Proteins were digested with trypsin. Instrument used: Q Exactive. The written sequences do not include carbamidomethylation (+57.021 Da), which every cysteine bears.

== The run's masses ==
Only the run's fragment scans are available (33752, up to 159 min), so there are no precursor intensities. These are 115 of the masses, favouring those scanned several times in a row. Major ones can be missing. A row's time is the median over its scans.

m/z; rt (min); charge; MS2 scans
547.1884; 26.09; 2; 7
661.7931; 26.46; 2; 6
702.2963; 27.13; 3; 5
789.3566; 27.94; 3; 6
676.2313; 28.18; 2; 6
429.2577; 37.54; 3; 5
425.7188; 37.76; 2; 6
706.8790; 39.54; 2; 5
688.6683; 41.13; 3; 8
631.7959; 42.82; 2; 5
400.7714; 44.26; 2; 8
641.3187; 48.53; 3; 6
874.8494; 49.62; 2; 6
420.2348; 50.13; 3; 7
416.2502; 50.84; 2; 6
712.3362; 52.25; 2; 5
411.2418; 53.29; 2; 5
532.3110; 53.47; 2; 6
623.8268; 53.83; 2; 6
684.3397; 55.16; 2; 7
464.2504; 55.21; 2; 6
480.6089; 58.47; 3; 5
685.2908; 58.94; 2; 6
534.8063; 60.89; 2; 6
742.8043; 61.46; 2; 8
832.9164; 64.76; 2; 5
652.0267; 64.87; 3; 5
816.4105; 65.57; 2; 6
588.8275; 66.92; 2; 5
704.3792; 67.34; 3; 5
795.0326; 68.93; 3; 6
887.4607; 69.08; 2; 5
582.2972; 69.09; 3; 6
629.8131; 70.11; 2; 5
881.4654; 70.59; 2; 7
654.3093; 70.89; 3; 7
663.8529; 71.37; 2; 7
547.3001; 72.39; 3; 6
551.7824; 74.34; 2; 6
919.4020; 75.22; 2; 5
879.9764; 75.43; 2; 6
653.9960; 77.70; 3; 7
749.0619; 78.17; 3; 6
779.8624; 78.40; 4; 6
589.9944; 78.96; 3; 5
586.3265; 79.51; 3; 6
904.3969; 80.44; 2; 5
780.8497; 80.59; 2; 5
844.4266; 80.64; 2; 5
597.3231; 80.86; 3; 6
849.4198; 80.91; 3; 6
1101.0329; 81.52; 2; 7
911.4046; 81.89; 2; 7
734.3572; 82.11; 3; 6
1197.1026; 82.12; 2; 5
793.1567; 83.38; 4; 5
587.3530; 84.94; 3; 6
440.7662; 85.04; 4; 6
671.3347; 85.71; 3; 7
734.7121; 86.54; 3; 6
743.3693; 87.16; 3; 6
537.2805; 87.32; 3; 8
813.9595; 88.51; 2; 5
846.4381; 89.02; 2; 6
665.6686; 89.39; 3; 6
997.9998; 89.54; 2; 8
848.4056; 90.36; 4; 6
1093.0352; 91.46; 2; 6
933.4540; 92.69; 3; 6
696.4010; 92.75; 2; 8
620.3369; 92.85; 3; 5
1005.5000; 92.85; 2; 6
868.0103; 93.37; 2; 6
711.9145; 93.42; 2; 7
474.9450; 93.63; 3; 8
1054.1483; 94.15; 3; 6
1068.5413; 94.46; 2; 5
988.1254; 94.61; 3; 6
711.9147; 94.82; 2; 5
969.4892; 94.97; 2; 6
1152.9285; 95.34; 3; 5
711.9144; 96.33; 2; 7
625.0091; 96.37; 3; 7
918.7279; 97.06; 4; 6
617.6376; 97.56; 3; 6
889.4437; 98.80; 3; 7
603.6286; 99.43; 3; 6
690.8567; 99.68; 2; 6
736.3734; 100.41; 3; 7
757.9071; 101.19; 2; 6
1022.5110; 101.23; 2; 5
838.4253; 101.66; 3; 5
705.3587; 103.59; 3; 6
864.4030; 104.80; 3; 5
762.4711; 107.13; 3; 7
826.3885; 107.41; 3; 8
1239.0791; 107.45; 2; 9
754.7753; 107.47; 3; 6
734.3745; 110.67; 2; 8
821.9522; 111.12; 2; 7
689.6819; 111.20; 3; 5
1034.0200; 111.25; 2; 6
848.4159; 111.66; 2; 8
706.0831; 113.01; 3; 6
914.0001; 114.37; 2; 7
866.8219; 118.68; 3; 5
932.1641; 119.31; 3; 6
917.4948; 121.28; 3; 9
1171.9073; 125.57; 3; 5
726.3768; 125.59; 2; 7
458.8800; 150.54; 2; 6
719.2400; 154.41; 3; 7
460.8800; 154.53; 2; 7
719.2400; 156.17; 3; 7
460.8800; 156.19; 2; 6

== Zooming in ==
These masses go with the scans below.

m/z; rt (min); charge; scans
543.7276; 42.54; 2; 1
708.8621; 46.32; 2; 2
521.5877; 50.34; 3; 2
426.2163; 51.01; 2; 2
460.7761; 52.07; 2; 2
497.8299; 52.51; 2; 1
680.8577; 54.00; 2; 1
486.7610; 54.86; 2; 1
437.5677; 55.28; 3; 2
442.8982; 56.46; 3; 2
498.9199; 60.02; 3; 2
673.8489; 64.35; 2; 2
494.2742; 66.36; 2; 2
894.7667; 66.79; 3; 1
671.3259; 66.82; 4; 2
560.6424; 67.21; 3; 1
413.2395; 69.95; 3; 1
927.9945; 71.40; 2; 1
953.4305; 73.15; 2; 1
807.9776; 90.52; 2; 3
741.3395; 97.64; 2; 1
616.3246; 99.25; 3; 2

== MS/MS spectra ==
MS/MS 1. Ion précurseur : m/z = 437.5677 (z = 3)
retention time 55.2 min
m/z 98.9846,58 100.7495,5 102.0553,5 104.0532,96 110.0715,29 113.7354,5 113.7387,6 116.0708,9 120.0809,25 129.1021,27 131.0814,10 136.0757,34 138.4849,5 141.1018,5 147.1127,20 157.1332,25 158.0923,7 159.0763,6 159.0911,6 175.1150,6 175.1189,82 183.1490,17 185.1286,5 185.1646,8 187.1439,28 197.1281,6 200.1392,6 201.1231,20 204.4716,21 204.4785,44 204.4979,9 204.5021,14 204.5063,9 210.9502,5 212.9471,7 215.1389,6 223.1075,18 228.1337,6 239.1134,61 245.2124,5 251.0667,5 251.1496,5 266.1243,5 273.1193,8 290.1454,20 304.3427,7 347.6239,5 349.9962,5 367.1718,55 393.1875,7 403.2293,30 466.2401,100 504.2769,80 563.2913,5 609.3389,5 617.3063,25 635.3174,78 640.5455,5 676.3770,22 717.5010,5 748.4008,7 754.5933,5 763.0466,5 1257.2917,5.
Fragment annotation: 466.24 b4 | 104.05 imm(M) | 175.12 y1 | 504.28 y4 | 635.32 y5 | 239.11 b2 | 367.17 b3 | 403.23 y3 | 110.07 imm(H) | 187.14 internal-TL-28 | 617.31 y5-18 | 676.38 b6 | 290.15 y2 | 273.12 y2-17 | 158.09 y1-17 | 748.40 y6 | 228.13 internal-QV | 200.14 internal-QV-28 | 197.13 internal-VP | 215.14 internal-TL | 563.29 b5 | 266.12 internal-HQ
Candidate peptides:
* THQVPLMTLDR: secure

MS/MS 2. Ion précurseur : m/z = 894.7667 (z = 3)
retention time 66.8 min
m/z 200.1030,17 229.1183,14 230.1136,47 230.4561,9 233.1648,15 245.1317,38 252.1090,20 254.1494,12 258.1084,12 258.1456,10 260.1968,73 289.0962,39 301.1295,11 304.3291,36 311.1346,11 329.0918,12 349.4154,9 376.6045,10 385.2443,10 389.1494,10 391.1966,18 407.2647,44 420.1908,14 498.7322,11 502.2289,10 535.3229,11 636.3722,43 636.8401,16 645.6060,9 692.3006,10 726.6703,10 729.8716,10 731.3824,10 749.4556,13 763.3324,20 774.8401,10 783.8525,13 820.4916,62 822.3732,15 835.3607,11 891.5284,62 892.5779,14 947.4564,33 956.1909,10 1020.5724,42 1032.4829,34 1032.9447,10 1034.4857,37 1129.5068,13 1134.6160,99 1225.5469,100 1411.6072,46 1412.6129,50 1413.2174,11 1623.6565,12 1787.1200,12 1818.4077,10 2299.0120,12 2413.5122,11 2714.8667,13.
Fragment annotation: 1225.55 b10 | 1134.62 y10 | 260.20 y2 | 820.49 y7 | 891.53 y8 | 1412.61 b12 13C | 230.11 internal-TQ | 1411.61 b12 | 407.26 y3 | 636.37 y5 | 1020.57 y9 | 947.46 b8 | 252.11 b4-17(2+) | 391.20 b3 | 749.46 y6 | 1129.51 b20-18(2+) | 535.32 y4 | 502.23 b4-18 | 774.84 b13(2+)
Candidate peptides:
* KFDEGRVDYDGEHNEAAITQFIK: secure

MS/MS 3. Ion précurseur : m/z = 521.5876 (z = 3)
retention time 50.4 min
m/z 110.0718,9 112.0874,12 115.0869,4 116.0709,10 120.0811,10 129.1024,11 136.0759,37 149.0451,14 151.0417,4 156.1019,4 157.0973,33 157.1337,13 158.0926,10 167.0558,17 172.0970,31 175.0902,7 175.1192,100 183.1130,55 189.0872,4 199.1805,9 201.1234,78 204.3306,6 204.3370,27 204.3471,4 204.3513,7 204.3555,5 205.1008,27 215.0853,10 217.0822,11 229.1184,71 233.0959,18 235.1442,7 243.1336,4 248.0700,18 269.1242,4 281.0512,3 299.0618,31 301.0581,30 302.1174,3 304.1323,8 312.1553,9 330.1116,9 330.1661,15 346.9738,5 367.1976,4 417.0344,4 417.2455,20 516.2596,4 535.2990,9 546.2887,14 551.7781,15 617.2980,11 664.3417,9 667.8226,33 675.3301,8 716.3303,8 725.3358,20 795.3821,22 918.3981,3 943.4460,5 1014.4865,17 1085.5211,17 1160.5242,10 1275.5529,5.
Fragment annotation: 175.12 y1 | 201.12 a2 | 229.12 b2 | 667.82 y11(2+) | 205.10 internal-TM-28 | 725.34 y12(2+) | 417.25 y3 | 233.10 internal-TM | 1085.52 y9-17 | 1014.49 y8-17 | 330.17 b3 | 551.78 y9(2+) | 546.29 y4 | 112.09 imm(R-17) | 617.30 y10(2+) | 217.08 internal-DT | 158.09 y1-17 | 215.09 internal-TM-18 | 312.16 b3-18 | 716.33 y12-18(2+) | 304.13 internal-TMA | 675.33 y5 | 943.45 y7-17 | 189.09 internal-DT-28 | 243.13 internal-EL | 516.26 y8(2+)
Candidate peptides:
* LDTMAAEREELER: secure

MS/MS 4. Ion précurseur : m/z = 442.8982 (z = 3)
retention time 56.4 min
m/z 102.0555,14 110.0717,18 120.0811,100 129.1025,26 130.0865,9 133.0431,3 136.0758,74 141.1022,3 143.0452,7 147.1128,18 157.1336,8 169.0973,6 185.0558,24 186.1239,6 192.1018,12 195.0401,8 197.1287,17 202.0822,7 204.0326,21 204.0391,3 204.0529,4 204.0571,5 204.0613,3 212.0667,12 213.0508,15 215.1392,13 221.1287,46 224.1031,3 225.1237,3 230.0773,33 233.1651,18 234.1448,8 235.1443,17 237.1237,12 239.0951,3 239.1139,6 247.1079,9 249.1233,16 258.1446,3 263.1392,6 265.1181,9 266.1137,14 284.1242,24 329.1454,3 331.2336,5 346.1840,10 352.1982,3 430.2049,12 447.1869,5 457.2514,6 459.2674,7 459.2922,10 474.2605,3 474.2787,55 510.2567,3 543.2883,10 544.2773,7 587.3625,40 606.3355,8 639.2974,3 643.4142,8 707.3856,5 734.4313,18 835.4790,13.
Fragment annotation: 120.08 imm(F) | 136.08 imm(Y) | 474.28 y4 | 221.13 internal-TF-28 | 587.36 y5 | 230.08 b2 | 129.10 y1-18 | 734.43 y6 | 147.11 y1 | 235.14 internal-VY-28 | 249.12 internal-TF | 213.05 b2-17 | 835.48 y7 | 212.07 b2-18 | 237.12 internal-YT-28 | 265.12 internal-YT | 130.09 y1-17 | 247.11 internal-YT-18 | 606.34 y10(2+) | 202.08 a2 | 263.14 internal-VY | 457.25 y4-17 | 329.15 b3
Candidate peptides:
* DNVYTFIGNRK: secure

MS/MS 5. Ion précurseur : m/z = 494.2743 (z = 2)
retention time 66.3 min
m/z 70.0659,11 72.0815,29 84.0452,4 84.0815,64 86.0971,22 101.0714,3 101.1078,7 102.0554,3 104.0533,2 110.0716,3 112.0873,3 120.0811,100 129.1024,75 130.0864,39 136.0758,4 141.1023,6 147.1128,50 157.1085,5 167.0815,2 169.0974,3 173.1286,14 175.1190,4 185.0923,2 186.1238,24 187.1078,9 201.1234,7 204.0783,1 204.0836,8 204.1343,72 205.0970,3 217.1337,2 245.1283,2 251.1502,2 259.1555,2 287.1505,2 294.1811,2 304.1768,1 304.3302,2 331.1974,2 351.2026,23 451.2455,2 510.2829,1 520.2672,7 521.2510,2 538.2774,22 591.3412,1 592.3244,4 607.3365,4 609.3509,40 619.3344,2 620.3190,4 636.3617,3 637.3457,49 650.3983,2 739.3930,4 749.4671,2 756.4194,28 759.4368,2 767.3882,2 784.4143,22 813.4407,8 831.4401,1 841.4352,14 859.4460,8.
Fragment annotation: 120.08 imm(F) | 129.10 y1-18 | 204.13 y2 | 84.08 imm(K-17) | 147.11 y1 | 637.35 b5 | 609.35 a5 | 130.09 y1-17 | 72.08 imm(V) | 756.42 a6 | 186.12 y2-18 | 351.20 y3 | 538.28 b4 | 784.41 b6 | 841.44 b7 | 187.11 y2-17 | 813.44 a7 | 101.11 imm(K) | 520.27 b4-18 | 620.32 b5-17 | 112.09 imm(R-17) | 205.10 internal-FG | 287.15 b2-17 | 451.25 b3 | 767.39 b6-17 | 619.33 b5-18 | 521.25 b4-17 | 831.44 y7 | 304.18 b2 | 510.28 a4
Candidate peptides:
* RFFSVFGK: secure

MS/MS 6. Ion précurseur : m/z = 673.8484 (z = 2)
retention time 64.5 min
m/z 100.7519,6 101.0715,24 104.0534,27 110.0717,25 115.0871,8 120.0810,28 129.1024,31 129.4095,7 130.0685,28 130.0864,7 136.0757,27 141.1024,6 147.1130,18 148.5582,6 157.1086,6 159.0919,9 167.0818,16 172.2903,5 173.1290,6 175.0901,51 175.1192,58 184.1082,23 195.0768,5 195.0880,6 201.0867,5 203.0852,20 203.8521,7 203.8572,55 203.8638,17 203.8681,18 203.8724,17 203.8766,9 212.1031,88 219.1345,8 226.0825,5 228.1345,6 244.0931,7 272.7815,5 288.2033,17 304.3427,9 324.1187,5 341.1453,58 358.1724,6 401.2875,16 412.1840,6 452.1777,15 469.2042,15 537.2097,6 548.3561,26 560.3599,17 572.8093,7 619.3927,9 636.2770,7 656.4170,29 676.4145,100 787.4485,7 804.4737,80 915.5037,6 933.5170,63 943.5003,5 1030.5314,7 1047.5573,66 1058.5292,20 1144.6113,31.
Fragment annotation: 676.41 y6 | 212.10 internal-PN | 804.47 y7 | 1047.56 y9 | 933.52 y8 | 175.12 y1 | 341.15 internal-PNE | 175.09 a2 | 1144.61 y10 | 120.08 imm(F) | 104.05 imm(M) | 548.36 y4 | 101.07 imm(Q) | 184.11 internal-PN-28 | 203.09 b2 | 288.20 y2 | 401.29 y3 | 469.20 internal-PNEQ | 619.39 y5 | 572.81 y10(2+) | 1030.53 y9-17 | 244.09 internal-NE | 787.45 y7-17 | 157.11 y1-18 | 915.50 y8-18 | 412.18 internal-APNE | 226.08 internal-NE-18
Candidate peptides:
* MAPNEQGAFLIR: secure

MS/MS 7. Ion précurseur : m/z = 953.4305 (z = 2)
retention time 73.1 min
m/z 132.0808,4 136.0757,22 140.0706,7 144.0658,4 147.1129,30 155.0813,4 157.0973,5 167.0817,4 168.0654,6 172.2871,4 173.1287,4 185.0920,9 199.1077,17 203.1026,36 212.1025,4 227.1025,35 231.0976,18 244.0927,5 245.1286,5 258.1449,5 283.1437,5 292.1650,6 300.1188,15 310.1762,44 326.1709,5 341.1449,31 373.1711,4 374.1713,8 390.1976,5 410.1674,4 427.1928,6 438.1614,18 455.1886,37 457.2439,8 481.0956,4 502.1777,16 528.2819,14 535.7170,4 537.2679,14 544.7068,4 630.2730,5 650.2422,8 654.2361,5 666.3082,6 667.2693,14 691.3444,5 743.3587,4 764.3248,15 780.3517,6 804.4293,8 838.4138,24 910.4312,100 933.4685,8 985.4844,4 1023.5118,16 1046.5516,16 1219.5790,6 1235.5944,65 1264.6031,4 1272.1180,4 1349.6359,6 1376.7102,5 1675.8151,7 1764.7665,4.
Fragment annotation: no ion series assigned
Candidate peptides: unidentified
A peptide near this m/z would explain some peaks: TEPSDSDKLELYAFYK, 2+, precursor 953.46. Ions: 147.11 y1 | 231.10 b2 | 310.18 y2 | 457.24 y3 | 528.28 y4 | 691.34 y5 | 804.43 y6 | 933.47 y7 | 1046.55 y8 | 1376.71 y11 | 1675.82 y14

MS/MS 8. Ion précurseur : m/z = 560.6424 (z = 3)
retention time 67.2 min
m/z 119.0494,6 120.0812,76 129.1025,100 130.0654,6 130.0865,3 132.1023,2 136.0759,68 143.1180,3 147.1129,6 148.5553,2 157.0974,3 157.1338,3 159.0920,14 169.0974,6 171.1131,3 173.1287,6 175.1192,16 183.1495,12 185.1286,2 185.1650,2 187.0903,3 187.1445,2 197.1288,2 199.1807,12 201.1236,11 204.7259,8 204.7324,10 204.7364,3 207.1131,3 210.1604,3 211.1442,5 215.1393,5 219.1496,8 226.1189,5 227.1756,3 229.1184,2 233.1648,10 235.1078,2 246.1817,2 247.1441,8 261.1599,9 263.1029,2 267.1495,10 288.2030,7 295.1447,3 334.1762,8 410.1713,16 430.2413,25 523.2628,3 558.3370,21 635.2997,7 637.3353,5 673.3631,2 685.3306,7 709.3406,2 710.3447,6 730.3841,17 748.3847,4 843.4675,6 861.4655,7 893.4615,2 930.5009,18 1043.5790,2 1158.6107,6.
Fragment annotation: 120.08 imm(F) | 430.24 y4 | 558.34 y5 | 930.50 y9 | 730.38 y7 | 175.12 y1 | 410.17 internal-FFD | 843.47 y8 | 1158.61 y11 | 637.34 b5 | 211.14 b2-17 | 207.11 y4-17(2+) | 210.16 b2-18 | 1043.58 y10 | 673.36 y6
Candidate peptides:
* KVFFDISIGDKPTGR: secure

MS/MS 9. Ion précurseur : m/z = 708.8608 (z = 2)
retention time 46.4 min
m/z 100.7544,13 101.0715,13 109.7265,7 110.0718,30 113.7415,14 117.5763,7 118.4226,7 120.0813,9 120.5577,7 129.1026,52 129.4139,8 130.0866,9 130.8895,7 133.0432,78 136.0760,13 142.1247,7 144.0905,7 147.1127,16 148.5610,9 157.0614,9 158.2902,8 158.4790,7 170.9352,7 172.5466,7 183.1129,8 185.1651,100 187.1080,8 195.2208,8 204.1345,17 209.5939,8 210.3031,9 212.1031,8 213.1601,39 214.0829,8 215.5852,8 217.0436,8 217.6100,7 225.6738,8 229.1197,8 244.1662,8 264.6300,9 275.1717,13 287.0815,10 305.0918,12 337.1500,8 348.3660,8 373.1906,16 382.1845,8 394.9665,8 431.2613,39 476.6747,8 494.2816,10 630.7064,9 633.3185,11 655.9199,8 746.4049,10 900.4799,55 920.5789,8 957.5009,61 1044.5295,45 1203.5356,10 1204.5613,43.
Fragment annotation: 185.17 a2 | 133.04 imm(C(cam)) | 957.50 y11 | 900.48 y10 | 129.10 y1-18 | 1044.53 y12 | 1204.56 y13 | 431.26 y5 | 213.16 b2 | 204.13 y2 | 373.19 b3 | 147.11 y1 | 275.17 y3 | 305.09 internal-CSG | 633.32 y7 | 746.40 y8 | 287.08 internal-CSG-18 | 130.09 y1-17 | 187.11 y2-17 | 212.10 internal-GPG
Candidate peptides:
* VICSGPGLSDGVAGK: secure

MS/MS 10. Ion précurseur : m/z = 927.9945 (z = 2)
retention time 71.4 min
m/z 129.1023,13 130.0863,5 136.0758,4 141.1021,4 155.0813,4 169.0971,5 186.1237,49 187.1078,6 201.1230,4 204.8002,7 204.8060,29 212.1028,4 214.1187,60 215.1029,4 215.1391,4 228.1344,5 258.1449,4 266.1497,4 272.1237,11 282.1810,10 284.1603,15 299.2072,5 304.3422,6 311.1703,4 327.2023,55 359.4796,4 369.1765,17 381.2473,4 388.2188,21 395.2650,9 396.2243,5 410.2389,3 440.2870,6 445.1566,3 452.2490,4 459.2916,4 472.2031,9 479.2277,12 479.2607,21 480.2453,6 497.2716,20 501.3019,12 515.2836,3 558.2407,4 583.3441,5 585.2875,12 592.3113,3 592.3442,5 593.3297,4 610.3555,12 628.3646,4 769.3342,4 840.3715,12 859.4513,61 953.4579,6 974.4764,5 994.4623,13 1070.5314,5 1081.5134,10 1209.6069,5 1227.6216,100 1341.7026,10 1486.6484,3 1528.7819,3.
Fragment annotation: 1227.62 y12 | 859.45 y8 | 214.12 b2 | 327.20 b3 | 186.12 a2 | 497.27 b5-18 | 369.18 internal-PGVD | 129.10 y1-18 | 610.36 b6-18 | 585.29 internal-PSSEAI | 479.23 y9-17(2+) | 272.12 internal-GVD | 472.20 internal-PSSEA | 187.11 internal-VD-28 | 974.48 y9 | 1209.61 y12-18 | 130.09 y1-17 | 396.22 b4-18 | 299.21 a3 | 459.29 y4 | 201.12 internal-LS | 628.36 b6 | 155.08 internal-PG | 215.14 internal-TL | 215.10 internal-VD | 258.14 y2-17 | 1528.78 y15 | 515.28 b5
Candidate peptides:
* NVLSTLPGVDPSSEAIQK: probable

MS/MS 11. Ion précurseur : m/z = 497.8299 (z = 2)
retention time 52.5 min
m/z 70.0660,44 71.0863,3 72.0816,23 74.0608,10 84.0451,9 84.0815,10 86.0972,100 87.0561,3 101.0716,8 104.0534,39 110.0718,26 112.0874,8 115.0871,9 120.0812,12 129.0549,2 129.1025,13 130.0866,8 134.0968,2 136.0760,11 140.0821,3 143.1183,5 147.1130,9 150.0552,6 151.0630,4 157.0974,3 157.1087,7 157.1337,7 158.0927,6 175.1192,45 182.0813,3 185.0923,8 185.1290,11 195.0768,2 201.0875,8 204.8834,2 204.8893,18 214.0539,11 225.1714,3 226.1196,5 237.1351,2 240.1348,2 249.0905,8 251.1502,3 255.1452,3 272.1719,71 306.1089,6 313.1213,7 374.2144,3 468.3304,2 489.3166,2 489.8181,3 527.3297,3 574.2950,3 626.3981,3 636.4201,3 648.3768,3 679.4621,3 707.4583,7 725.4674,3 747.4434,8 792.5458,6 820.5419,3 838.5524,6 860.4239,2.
Fragment annotation: 86.10 imm(L/I) | 175.12 y1 | 70.07 imm(P) | 72.08 imm(V) | 112.09 imm(R-17) | 707.46 b7 | 157.11 y1-18 | 838.55 y8 | 792.55 a8 | 158.09 y1-17 | 626.40 y6 | 636.42 b6 | 527.33 y5 | 820.54 b8 | 679.46 a7 | 725.47 y7 | 489.82 prec-17(2+) 13C | 468.33 b4 | 489.32 prec-17(2+) | 240.13 internal-PAA
Candidate peptides:
* RLVVPAALR: secure

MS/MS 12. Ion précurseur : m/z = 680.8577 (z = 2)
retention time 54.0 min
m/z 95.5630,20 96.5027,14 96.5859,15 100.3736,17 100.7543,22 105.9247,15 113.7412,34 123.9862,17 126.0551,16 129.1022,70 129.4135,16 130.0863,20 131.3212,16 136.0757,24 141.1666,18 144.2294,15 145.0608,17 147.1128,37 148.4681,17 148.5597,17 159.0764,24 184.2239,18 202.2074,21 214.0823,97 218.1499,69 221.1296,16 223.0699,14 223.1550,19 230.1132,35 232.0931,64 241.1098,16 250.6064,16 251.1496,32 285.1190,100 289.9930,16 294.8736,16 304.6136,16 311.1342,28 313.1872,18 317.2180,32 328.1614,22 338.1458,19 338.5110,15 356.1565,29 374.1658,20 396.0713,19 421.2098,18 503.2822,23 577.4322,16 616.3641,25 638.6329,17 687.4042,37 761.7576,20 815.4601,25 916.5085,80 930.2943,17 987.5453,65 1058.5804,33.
Fragment annotation: 285.12 b4-18 | 214.08 b3-18 | 916.51 y9 | 129.10 y1-18 | 218.15 y2 | 987.55 y10 | 232.09 b3 | 687.40 y7 | 147.11 y1 | 230.11 internal-TQ | 1058.58 y11 | 317.22 y3 | 356.16 b5-18 | 616.36 y6 | 815.46 y8 | 159.08 internal-SA | 503.28 y5 | 130.09 y1-17 | 374.17 b5 | 313.19 internal-QAI | 145.06 b2
Candidate peptides:
* SGSAAATQAIADVAK: secure

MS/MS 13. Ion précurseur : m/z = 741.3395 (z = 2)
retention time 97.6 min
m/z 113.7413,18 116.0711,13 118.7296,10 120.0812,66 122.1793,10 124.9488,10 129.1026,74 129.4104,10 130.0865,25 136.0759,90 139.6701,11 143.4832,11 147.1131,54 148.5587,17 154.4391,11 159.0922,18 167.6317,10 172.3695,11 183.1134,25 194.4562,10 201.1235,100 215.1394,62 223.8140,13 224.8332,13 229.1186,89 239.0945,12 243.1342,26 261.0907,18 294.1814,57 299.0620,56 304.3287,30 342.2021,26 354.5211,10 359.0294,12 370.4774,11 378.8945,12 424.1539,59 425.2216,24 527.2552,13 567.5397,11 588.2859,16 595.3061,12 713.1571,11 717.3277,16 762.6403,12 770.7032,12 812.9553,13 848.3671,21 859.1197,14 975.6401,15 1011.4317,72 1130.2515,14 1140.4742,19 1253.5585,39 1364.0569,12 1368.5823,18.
Fragment annotation: 201.12 a2 | 136.08 imm(Y) | 229.12 b2 | 129.10 y1-18 | 1011.43 y7 | 120.08 imm(F) | 215.14 internal-LE-28 | 424.15 internal-EYM | 294.18 y2 | 147.11 y1 | 1253.56 y9 | 243.13 internal-LE | 342.20 b3 | 130.09 y1-17 | 425.22 y3 | 848.37 y6 | 1140.47 y8 | 1368.58 y10 | 261.09 internal-ME | 588.29 y4 | 717.33 y5
Candidate peptides:
* IDLEYMEYMFK: secure

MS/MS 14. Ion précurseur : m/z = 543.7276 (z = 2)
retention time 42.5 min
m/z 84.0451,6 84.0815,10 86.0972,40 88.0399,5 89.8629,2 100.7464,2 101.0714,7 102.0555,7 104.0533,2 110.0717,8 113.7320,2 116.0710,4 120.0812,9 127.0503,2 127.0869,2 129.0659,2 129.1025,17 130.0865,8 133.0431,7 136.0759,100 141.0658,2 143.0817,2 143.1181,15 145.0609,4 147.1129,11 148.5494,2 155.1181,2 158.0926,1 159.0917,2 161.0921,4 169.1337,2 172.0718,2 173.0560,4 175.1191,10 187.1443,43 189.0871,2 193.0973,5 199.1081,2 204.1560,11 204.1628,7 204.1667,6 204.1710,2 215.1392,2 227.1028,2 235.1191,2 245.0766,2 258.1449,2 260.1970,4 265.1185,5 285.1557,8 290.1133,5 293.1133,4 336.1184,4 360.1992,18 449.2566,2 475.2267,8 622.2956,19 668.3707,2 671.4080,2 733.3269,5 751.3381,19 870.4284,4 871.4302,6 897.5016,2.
Fragment annotation: 136.08 imm(Y) | 622.30 y5 | 751.34 y6 | 360.20 y3 | 175.12 y1 | 120.08 imm(F) | 475.23 y4 | 101.07 imm(Q) | 102.06 imm(E) | 84.05 imm(E-18) | 265.12 internal-YE-28 | 733.33 y6-18 | 88.04 a1 | 145.06 a2 | 336.12 b3 | 173.06 b2 | 293.11 internal-YE | 158.09 y1-17
Candidate peptides:
* DGYEFDGQR: secure

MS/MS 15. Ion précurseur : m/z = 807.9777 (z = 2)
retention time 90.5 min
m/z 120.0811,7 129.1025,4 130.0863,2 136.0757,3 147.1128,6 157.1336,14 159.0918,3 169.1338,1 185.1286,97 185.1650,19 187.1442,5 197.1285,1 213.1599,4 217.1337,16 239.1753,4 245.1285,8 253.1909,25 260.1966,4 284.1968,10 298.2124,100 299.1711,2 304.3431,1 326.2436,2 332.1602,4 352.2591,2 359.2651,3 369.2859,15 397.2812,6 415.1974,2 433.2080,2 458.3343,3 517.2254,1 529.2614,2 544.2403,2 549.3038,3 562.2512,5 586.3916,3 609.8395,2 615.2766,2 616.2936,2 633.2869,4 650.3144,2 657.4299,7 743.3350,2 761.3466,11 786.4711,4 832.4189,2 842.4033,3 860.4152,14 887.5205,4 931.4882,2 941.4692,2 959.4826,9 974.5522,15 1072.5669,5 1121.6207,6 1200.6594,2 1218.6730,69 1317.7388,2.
Fragment annotation: 298.21 b3 | 185.13 b2 | 1218.67 y11 | 185.17 internal-LV-28 | 217.13 internal-PF-28 | 369.29 a4 | 974.55 y9 | 157.13 a2 | 284.20 internal-ALV | 245.13 internal-PF | 657.43 y6 | 120.08 imm(F) | 1121.62 y10 | 147.11 y1 | 397.28 b4 | 562.25 internal-PFSTE | 260.20 y2 | 887.52 y8 | 786.47 y7 | 213.16 internal-LV | 332.16 internal-PFS | 633.29 internal-PFSTEA | 129.10 y1-18 | 586.39 y5 | 458.33 y4 | 359.27 y3 | 609.84 y11(2+) | 433.21 internal-PFST | 1317.74 y12 | 130.09 y1-17 | 1200.66 y11-18 | 299.17 internal-AQV | 169.13 internal-VP-28 | 197.13 internal-VP
Candidate peptides:
* IALVPFSTEAQVVLK: favoured

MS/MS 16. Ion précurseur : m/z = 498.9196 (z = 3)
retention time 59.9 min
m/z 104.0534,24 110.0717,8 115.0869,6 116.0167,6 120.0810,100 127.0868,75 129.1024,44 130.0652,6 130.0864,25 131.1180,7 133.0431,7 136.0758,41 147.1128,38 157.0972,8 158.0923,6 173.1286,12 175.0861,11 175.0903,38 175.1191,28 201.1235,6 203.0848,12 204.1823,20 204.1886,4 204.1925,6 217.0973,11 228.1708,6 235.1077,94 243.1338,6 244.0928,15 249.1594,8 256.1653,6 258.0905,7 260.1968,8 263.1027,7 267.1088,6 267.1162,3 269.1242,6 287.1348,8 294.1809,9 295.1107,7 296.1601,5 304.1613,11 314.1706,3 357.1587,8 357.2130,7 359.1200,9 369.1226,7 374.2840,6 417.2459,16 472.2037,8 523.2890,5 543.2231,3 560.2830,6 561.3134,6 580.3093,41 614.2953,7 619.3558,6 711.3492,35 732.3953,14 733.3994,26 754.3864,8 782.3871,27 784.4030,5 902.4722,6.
Fragment annotation: 136.08 imm(Y) | 580.31 y4 | 711.35 y5 | 175.12 y1 | 782.39 y6 | 104.05 imm(M) | 417.25 y3 | 304.16 y2 | 357.16 internal-PCV | 287.13 y2-17 | 357.21 b3 | 133.04 imm(C(cam)) | 614.30 b5 | 228.17 b2 | 158.09 y1-17 | 784.40 b7
Candidate peptides:
* VKEPCVAMYIER: secure

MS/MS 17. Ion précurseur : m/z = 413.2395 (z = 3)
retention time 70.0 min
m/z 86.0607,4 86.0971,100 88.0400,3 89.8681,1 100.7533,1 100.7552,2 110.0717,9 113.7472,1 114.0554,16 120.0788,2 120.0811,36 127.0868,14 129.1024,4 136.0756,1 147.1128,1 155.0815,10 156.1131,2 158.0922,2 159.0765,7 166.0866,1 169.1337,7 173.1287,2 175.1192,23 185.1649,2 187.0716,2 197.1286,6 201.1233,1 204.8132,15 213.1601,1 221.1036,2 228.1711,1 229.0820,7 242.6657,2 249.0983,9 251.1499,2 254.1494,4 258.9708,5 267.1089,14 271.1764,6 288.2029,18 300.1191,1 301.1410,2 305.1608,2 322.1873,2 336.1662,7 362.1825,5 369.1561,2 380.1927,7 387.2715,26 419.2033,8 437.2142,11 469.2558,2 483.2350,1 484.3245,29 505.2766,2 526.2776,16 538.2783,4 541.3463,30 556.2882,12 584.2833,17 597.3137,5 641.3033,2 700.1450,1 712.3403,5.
Fragment annotation: 86.10 imm(L/I) | 120.08 imm(F) | 541.35 y5 | 484.32 y4 | 387.27 y3 | 175.12 y1 | 288.20 y2 | 584.28 b5 | 127.09 internal-GP-28 | 267.11 b2 | 556.29 a5 | 437.21 b4 | 155.08 internal-GP | 110.07 imm(H) | 249.10 b2-18 | 419.20 b4-18 | 169.13 internal-PV-28 | 380.19 b3 | 197.13 internal-PV | 271.18 y5(2+) | 362.18 b3-18 | 254.15 internal-GPV | 251.15 internal-HL | 185.16 internal-VI-28 | 158.09 y1-17 | 242.67 y4(2+) | 213.16 internal-VI
Candidate peptides:
* EHLGFLGPVIR: secure

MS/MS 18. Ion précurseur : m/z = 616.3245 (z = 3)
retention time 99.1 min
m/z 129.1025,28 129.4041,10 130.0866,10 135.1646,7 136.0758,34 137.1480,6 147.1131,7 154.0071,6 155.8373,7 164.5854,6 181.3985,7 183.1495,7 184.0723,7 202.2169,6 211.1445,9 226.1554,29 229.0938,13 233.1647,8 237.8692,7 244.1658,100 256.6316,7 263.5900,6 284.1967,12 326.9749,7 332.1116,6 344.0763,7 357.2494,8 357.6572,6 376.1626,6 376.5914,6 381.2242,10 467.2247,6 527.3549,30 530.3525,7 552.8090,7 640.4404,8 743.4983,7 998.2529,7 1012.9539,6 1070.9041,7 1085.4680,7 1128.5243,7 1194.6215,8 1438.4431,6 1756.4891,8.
Fragment annotation: 244.17 y2 | 136.08 imm(Y) | 527.35 y5 | 226.16 y2-18 | 129.10 y1-18 | 229.09 b2 | 284.20 internal-LGI | 130.09 y1-17 | 211.14 internal-IP | 640.44 y6 | 357.25 y3 | 147.11 y1 | 183.15 internal-IP-28 | 376.16 b3
Candidate peptides:
* NNFMKDYFFLGIIPK: secure

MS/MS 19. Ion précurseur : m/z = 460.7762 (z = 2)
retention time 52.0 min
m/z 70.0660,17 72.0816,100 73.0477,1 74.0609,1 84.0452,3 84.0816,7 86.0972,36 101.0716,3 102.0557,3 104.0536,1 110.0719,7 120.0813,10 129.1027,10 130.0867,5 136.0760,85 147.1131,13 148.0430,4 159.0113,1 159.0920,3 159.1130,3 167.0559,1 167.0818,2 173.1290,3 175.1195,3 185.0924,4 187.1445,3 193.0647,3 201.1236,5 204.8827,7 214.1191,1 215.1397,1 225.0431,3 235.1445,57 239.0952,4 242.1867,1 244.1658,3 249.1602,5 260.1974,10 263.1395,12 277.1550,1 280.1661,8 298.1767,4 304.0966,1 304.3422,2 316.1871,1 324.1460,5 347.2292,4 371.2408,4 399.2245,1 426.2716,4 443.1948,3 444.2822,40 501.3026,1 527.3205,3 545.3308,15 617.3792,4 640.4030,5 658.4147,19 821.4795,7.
Fragment annotation: 72.08 imm(V) | 136.08 imm(Y) | 235.14 a2 | 444.28 y4 | 86.10 imm(L/I) | 658.41 y6 | 70.07 imm(P) | 545.33 y5 | 147.11 y1 | 263.14 b2 | 129.10 y1-18 | 260.20 y2 | 280.17 internal-PSL-18 | 821.48 y7 | 84.08 imm(K-17) | 249.16 internal-YI-28 | 130.09 y1-17 | 201.12 internal-SL | 640.40 y6-18 | 185.09 internal-PS | 298.18 internal-PSL | 347.23 y3 | 426.27 y4-18 | 173.13 internal-SL-28 | 527.32 y5-18 | 187.14 internal-IT-28 | 167.08 internal-PS-18 | 242.19 y2-18 | 399.22 internal-ITPS | 277.16 internal-YI | 215.14 internal-IT | 74.06 imm(T)
Candidate peptides:
* VYITPSLK: secure

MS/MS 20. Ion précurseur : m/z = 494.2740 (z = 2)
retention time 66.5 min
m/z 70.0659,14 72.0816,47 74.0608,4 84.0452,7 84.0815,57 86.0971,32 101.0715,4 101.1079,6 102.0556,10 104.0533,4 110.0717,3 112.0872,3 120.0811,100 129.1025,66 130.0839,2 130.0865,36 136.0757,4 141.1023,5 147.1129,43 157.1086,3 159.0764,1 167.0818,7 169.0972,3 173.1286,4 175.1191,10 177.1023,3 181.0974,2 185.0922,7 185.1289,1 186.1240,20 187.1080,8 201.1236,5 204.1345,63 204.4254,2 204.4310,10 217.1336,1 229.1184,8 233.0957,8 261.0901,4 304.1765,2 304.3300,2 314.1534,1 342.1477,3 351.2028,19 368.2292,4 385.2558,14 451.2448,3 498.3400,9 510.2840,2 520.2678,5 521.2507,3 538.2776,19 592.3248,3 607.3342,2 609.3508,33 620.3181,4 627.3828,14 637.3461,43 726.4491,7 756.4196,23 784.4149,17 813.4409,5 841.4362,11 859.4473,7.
Same precursor as scan 5 and at about the same time. Shared peaks include that scan's b3, b4, b5, b6, b7, y1, y2 and y3.
Fragment annotation: 120.08 imm(F) | 129.10 y1-18 | 204.13 y2 | 84.08 imm(K-17) | 72.08 imm(V) | 637.35 b5 | 147.11 y1 | 130.09 y1-17 | 609.35 a5 | 756.42 a6 | 186.12 y2-18 | 538.28 b4 | 351.20 y3 | 784.41 b6 | 841.44 b7 | 187.11 y2-17 | 101.11 imm(K) | 520.27 b4-18 | 813.44 a7 | 620.32 b5-17 | 112.09 imm(R-17) | 451.24 b3 | 521.25 b4-17 | 510.28 a4 | 304.18 b2
Candidate peptides:
* RFFSVFGK: secure

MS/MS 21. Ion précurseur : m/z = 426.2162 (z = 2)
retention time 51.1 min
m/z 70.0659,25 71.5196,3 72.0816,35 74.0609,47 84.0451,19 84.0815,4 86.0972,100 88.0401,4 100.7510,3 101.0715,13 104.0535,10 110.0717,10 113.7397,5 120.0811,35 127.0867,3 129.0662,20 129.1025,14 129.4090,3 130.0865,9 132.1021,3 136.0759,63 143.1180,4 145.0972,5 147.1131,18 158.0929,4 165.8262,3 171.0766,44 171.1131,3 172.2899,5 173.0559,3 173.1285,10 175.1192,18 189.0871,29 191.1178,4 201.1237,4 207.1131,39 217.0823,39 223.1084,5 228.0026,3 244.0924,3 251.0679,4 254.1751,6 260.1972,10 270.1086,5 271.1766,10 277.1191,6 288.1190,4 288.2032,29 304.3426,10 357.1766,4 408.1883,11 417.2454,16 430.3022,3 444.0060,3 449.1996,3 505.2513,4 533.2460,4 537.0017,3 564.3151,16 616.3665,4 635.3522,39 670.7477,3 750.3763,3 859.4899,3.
Fragment annotation: 86.10 imm(L/I) | 74.06 a1 | 217.08 b2 | 635.35 y5 | 120.08 imm(F) | 189.09 a2 | 288.20 y2 | 84.05 imm(E-18) | 175.12 y1 | 564.32 y4 | 417.25 y3 | 271.18 y2-17 | 277.12 internal-FE | 270.11 b3-18 | 288.12 b3 | 88.04 imm(D) | 158.09 y1-17 | 750.38 y6
Candidate peptides:
* TDAFELR: secure

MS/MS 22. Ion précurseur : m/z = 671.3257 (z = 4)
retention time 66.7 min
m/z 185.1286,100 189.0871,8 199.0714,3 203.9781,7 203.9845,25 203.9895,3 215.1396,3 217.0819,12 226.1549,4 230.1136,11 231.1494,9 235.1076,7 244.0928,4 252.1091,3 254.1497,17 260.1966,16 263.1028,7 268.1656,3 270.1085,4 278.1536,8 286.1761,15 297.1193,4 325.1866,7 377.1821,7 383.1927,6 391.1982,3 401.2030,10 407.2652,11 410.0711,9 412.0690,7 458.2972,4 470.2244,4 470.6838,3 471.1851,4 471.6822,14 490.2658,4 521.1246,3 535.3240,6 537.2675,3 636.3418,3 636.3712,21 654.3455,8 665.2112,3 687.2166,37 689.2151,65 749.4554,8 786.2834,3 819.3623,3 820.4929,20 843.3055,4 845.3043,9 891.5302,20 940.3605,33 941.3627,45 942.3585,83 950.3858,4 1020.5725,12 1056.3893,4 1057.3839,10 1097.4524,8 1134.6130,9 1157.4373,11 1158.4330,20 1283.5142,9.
The same neutral mass as scan 2, in a different charge state and at about the same time. Recurring here: that scan's y3, y4, y5, y6, y7, y8, y9 and y10.
Fragment annotation: 636.37 y5 | 891.53 y8 | 820.49 y7 | 260.20 y2 | 1020.57 y9 | 407.27 y3 | 1134.61 y10 | 749.46 y6 | 535.32 y4 | 268.17 y4(2+) | 391.20 b3 | 252.11 b4-17(2+) | 636.34 y11(2+)
Candidate peptides:
* KFDEGRVDYDGEHNEAAITQFIK: secure

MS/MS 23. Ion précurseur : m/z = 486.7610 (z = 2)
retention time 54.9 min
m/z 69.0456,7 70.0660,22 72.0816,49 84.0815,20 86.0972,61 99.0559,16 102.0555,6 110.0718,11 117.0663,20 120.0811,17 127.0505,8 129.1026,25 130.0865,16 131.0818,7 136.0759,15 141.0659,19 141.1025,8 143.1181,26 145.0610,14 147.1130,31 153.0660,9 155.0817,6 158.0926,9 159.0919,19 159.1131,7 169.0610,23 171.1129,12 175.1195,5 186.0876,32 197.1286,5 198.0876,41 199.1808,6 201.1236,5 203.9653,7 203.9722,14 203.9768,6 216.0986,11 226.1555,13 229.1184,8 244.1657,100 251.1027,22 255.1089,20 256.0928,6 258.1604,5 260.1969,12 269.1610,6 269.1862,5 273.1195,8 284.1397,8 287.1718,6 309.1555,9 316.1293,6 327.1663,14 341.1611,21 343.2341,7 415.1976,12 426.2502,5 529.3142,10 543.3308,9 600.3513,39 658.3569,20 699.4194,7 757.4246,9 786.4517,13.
Fragment annotation: 244.17 y2 | 86.10 imm(L/I) | 72.08 imm(V) | 198.09 b3-18 | 147.11 y1 | 129.10 y1-18 | 70.07 imm(P) | 117.07 a2 | 84.08 imm(K-17) | 159.09 imm(W) | 130.09 y1-17 | 145.06 b2 | 226.16 y2-18 | 415.20 internal-LDW | 216.10 b3 | 529.31 y4 | 757.42 y6 | 229.12 internal-LD | 127.05 b2-18 | 343.23 y3 | 201.12 internal-LD-28 | 197.13 internal-VP
Candidate peptides:
* GSALDWVPK: probable
Probable second peptide in the scan: ANSVGPWIK, 2+, precursor 486.27. Ions: 186.09 b2 | 260.20 y2 | 273.12 b3 | 543.33 y4 | 600.35 y5 | 699.42 y6 | 786.45 y7

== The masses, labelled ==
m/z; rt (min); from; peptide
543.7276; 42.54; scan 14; DGYEFDGQR
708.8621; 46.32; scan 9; VICSGPGLSDGVAGK
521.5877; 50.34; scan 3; LDTMAAEREELER
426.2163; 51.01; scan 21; TDAFELR
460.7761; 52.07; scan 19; VYITPSLK
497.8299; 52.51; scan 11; RLVVPAALR
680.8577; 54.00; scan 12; SGSAAATQAIADVAK
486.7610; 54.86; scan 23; GSALDWVPK
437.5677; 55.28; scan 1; THQVPLMTLDR
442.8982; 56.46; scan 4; DNVYTFIGNRK
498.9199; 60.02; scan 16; VKEPCVAMYIER
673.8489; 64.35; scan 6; MAPNEQGAFLIR
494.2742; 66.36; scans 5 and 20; RFFSVFGK
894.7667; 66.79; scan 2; KFDEGRVDYDGEHNEAAITQFIK
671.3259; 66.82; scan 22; KFDEGRVDYDGEHNEAAITQFIK
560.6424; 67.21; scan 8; KVFFDISIGDKPTGR
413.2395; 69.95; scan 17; EHLGFLGPVIR
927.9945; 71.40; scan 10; NVLSTLPGVDPSSEAIQK
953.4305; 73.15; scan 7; unknown
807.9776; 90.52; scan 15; IALVPFSTEAQVVLK (uncertain)
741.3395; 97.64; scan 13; IDLEYMEYMFK
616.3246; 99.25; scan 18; NNFMKDYFFLGIIPK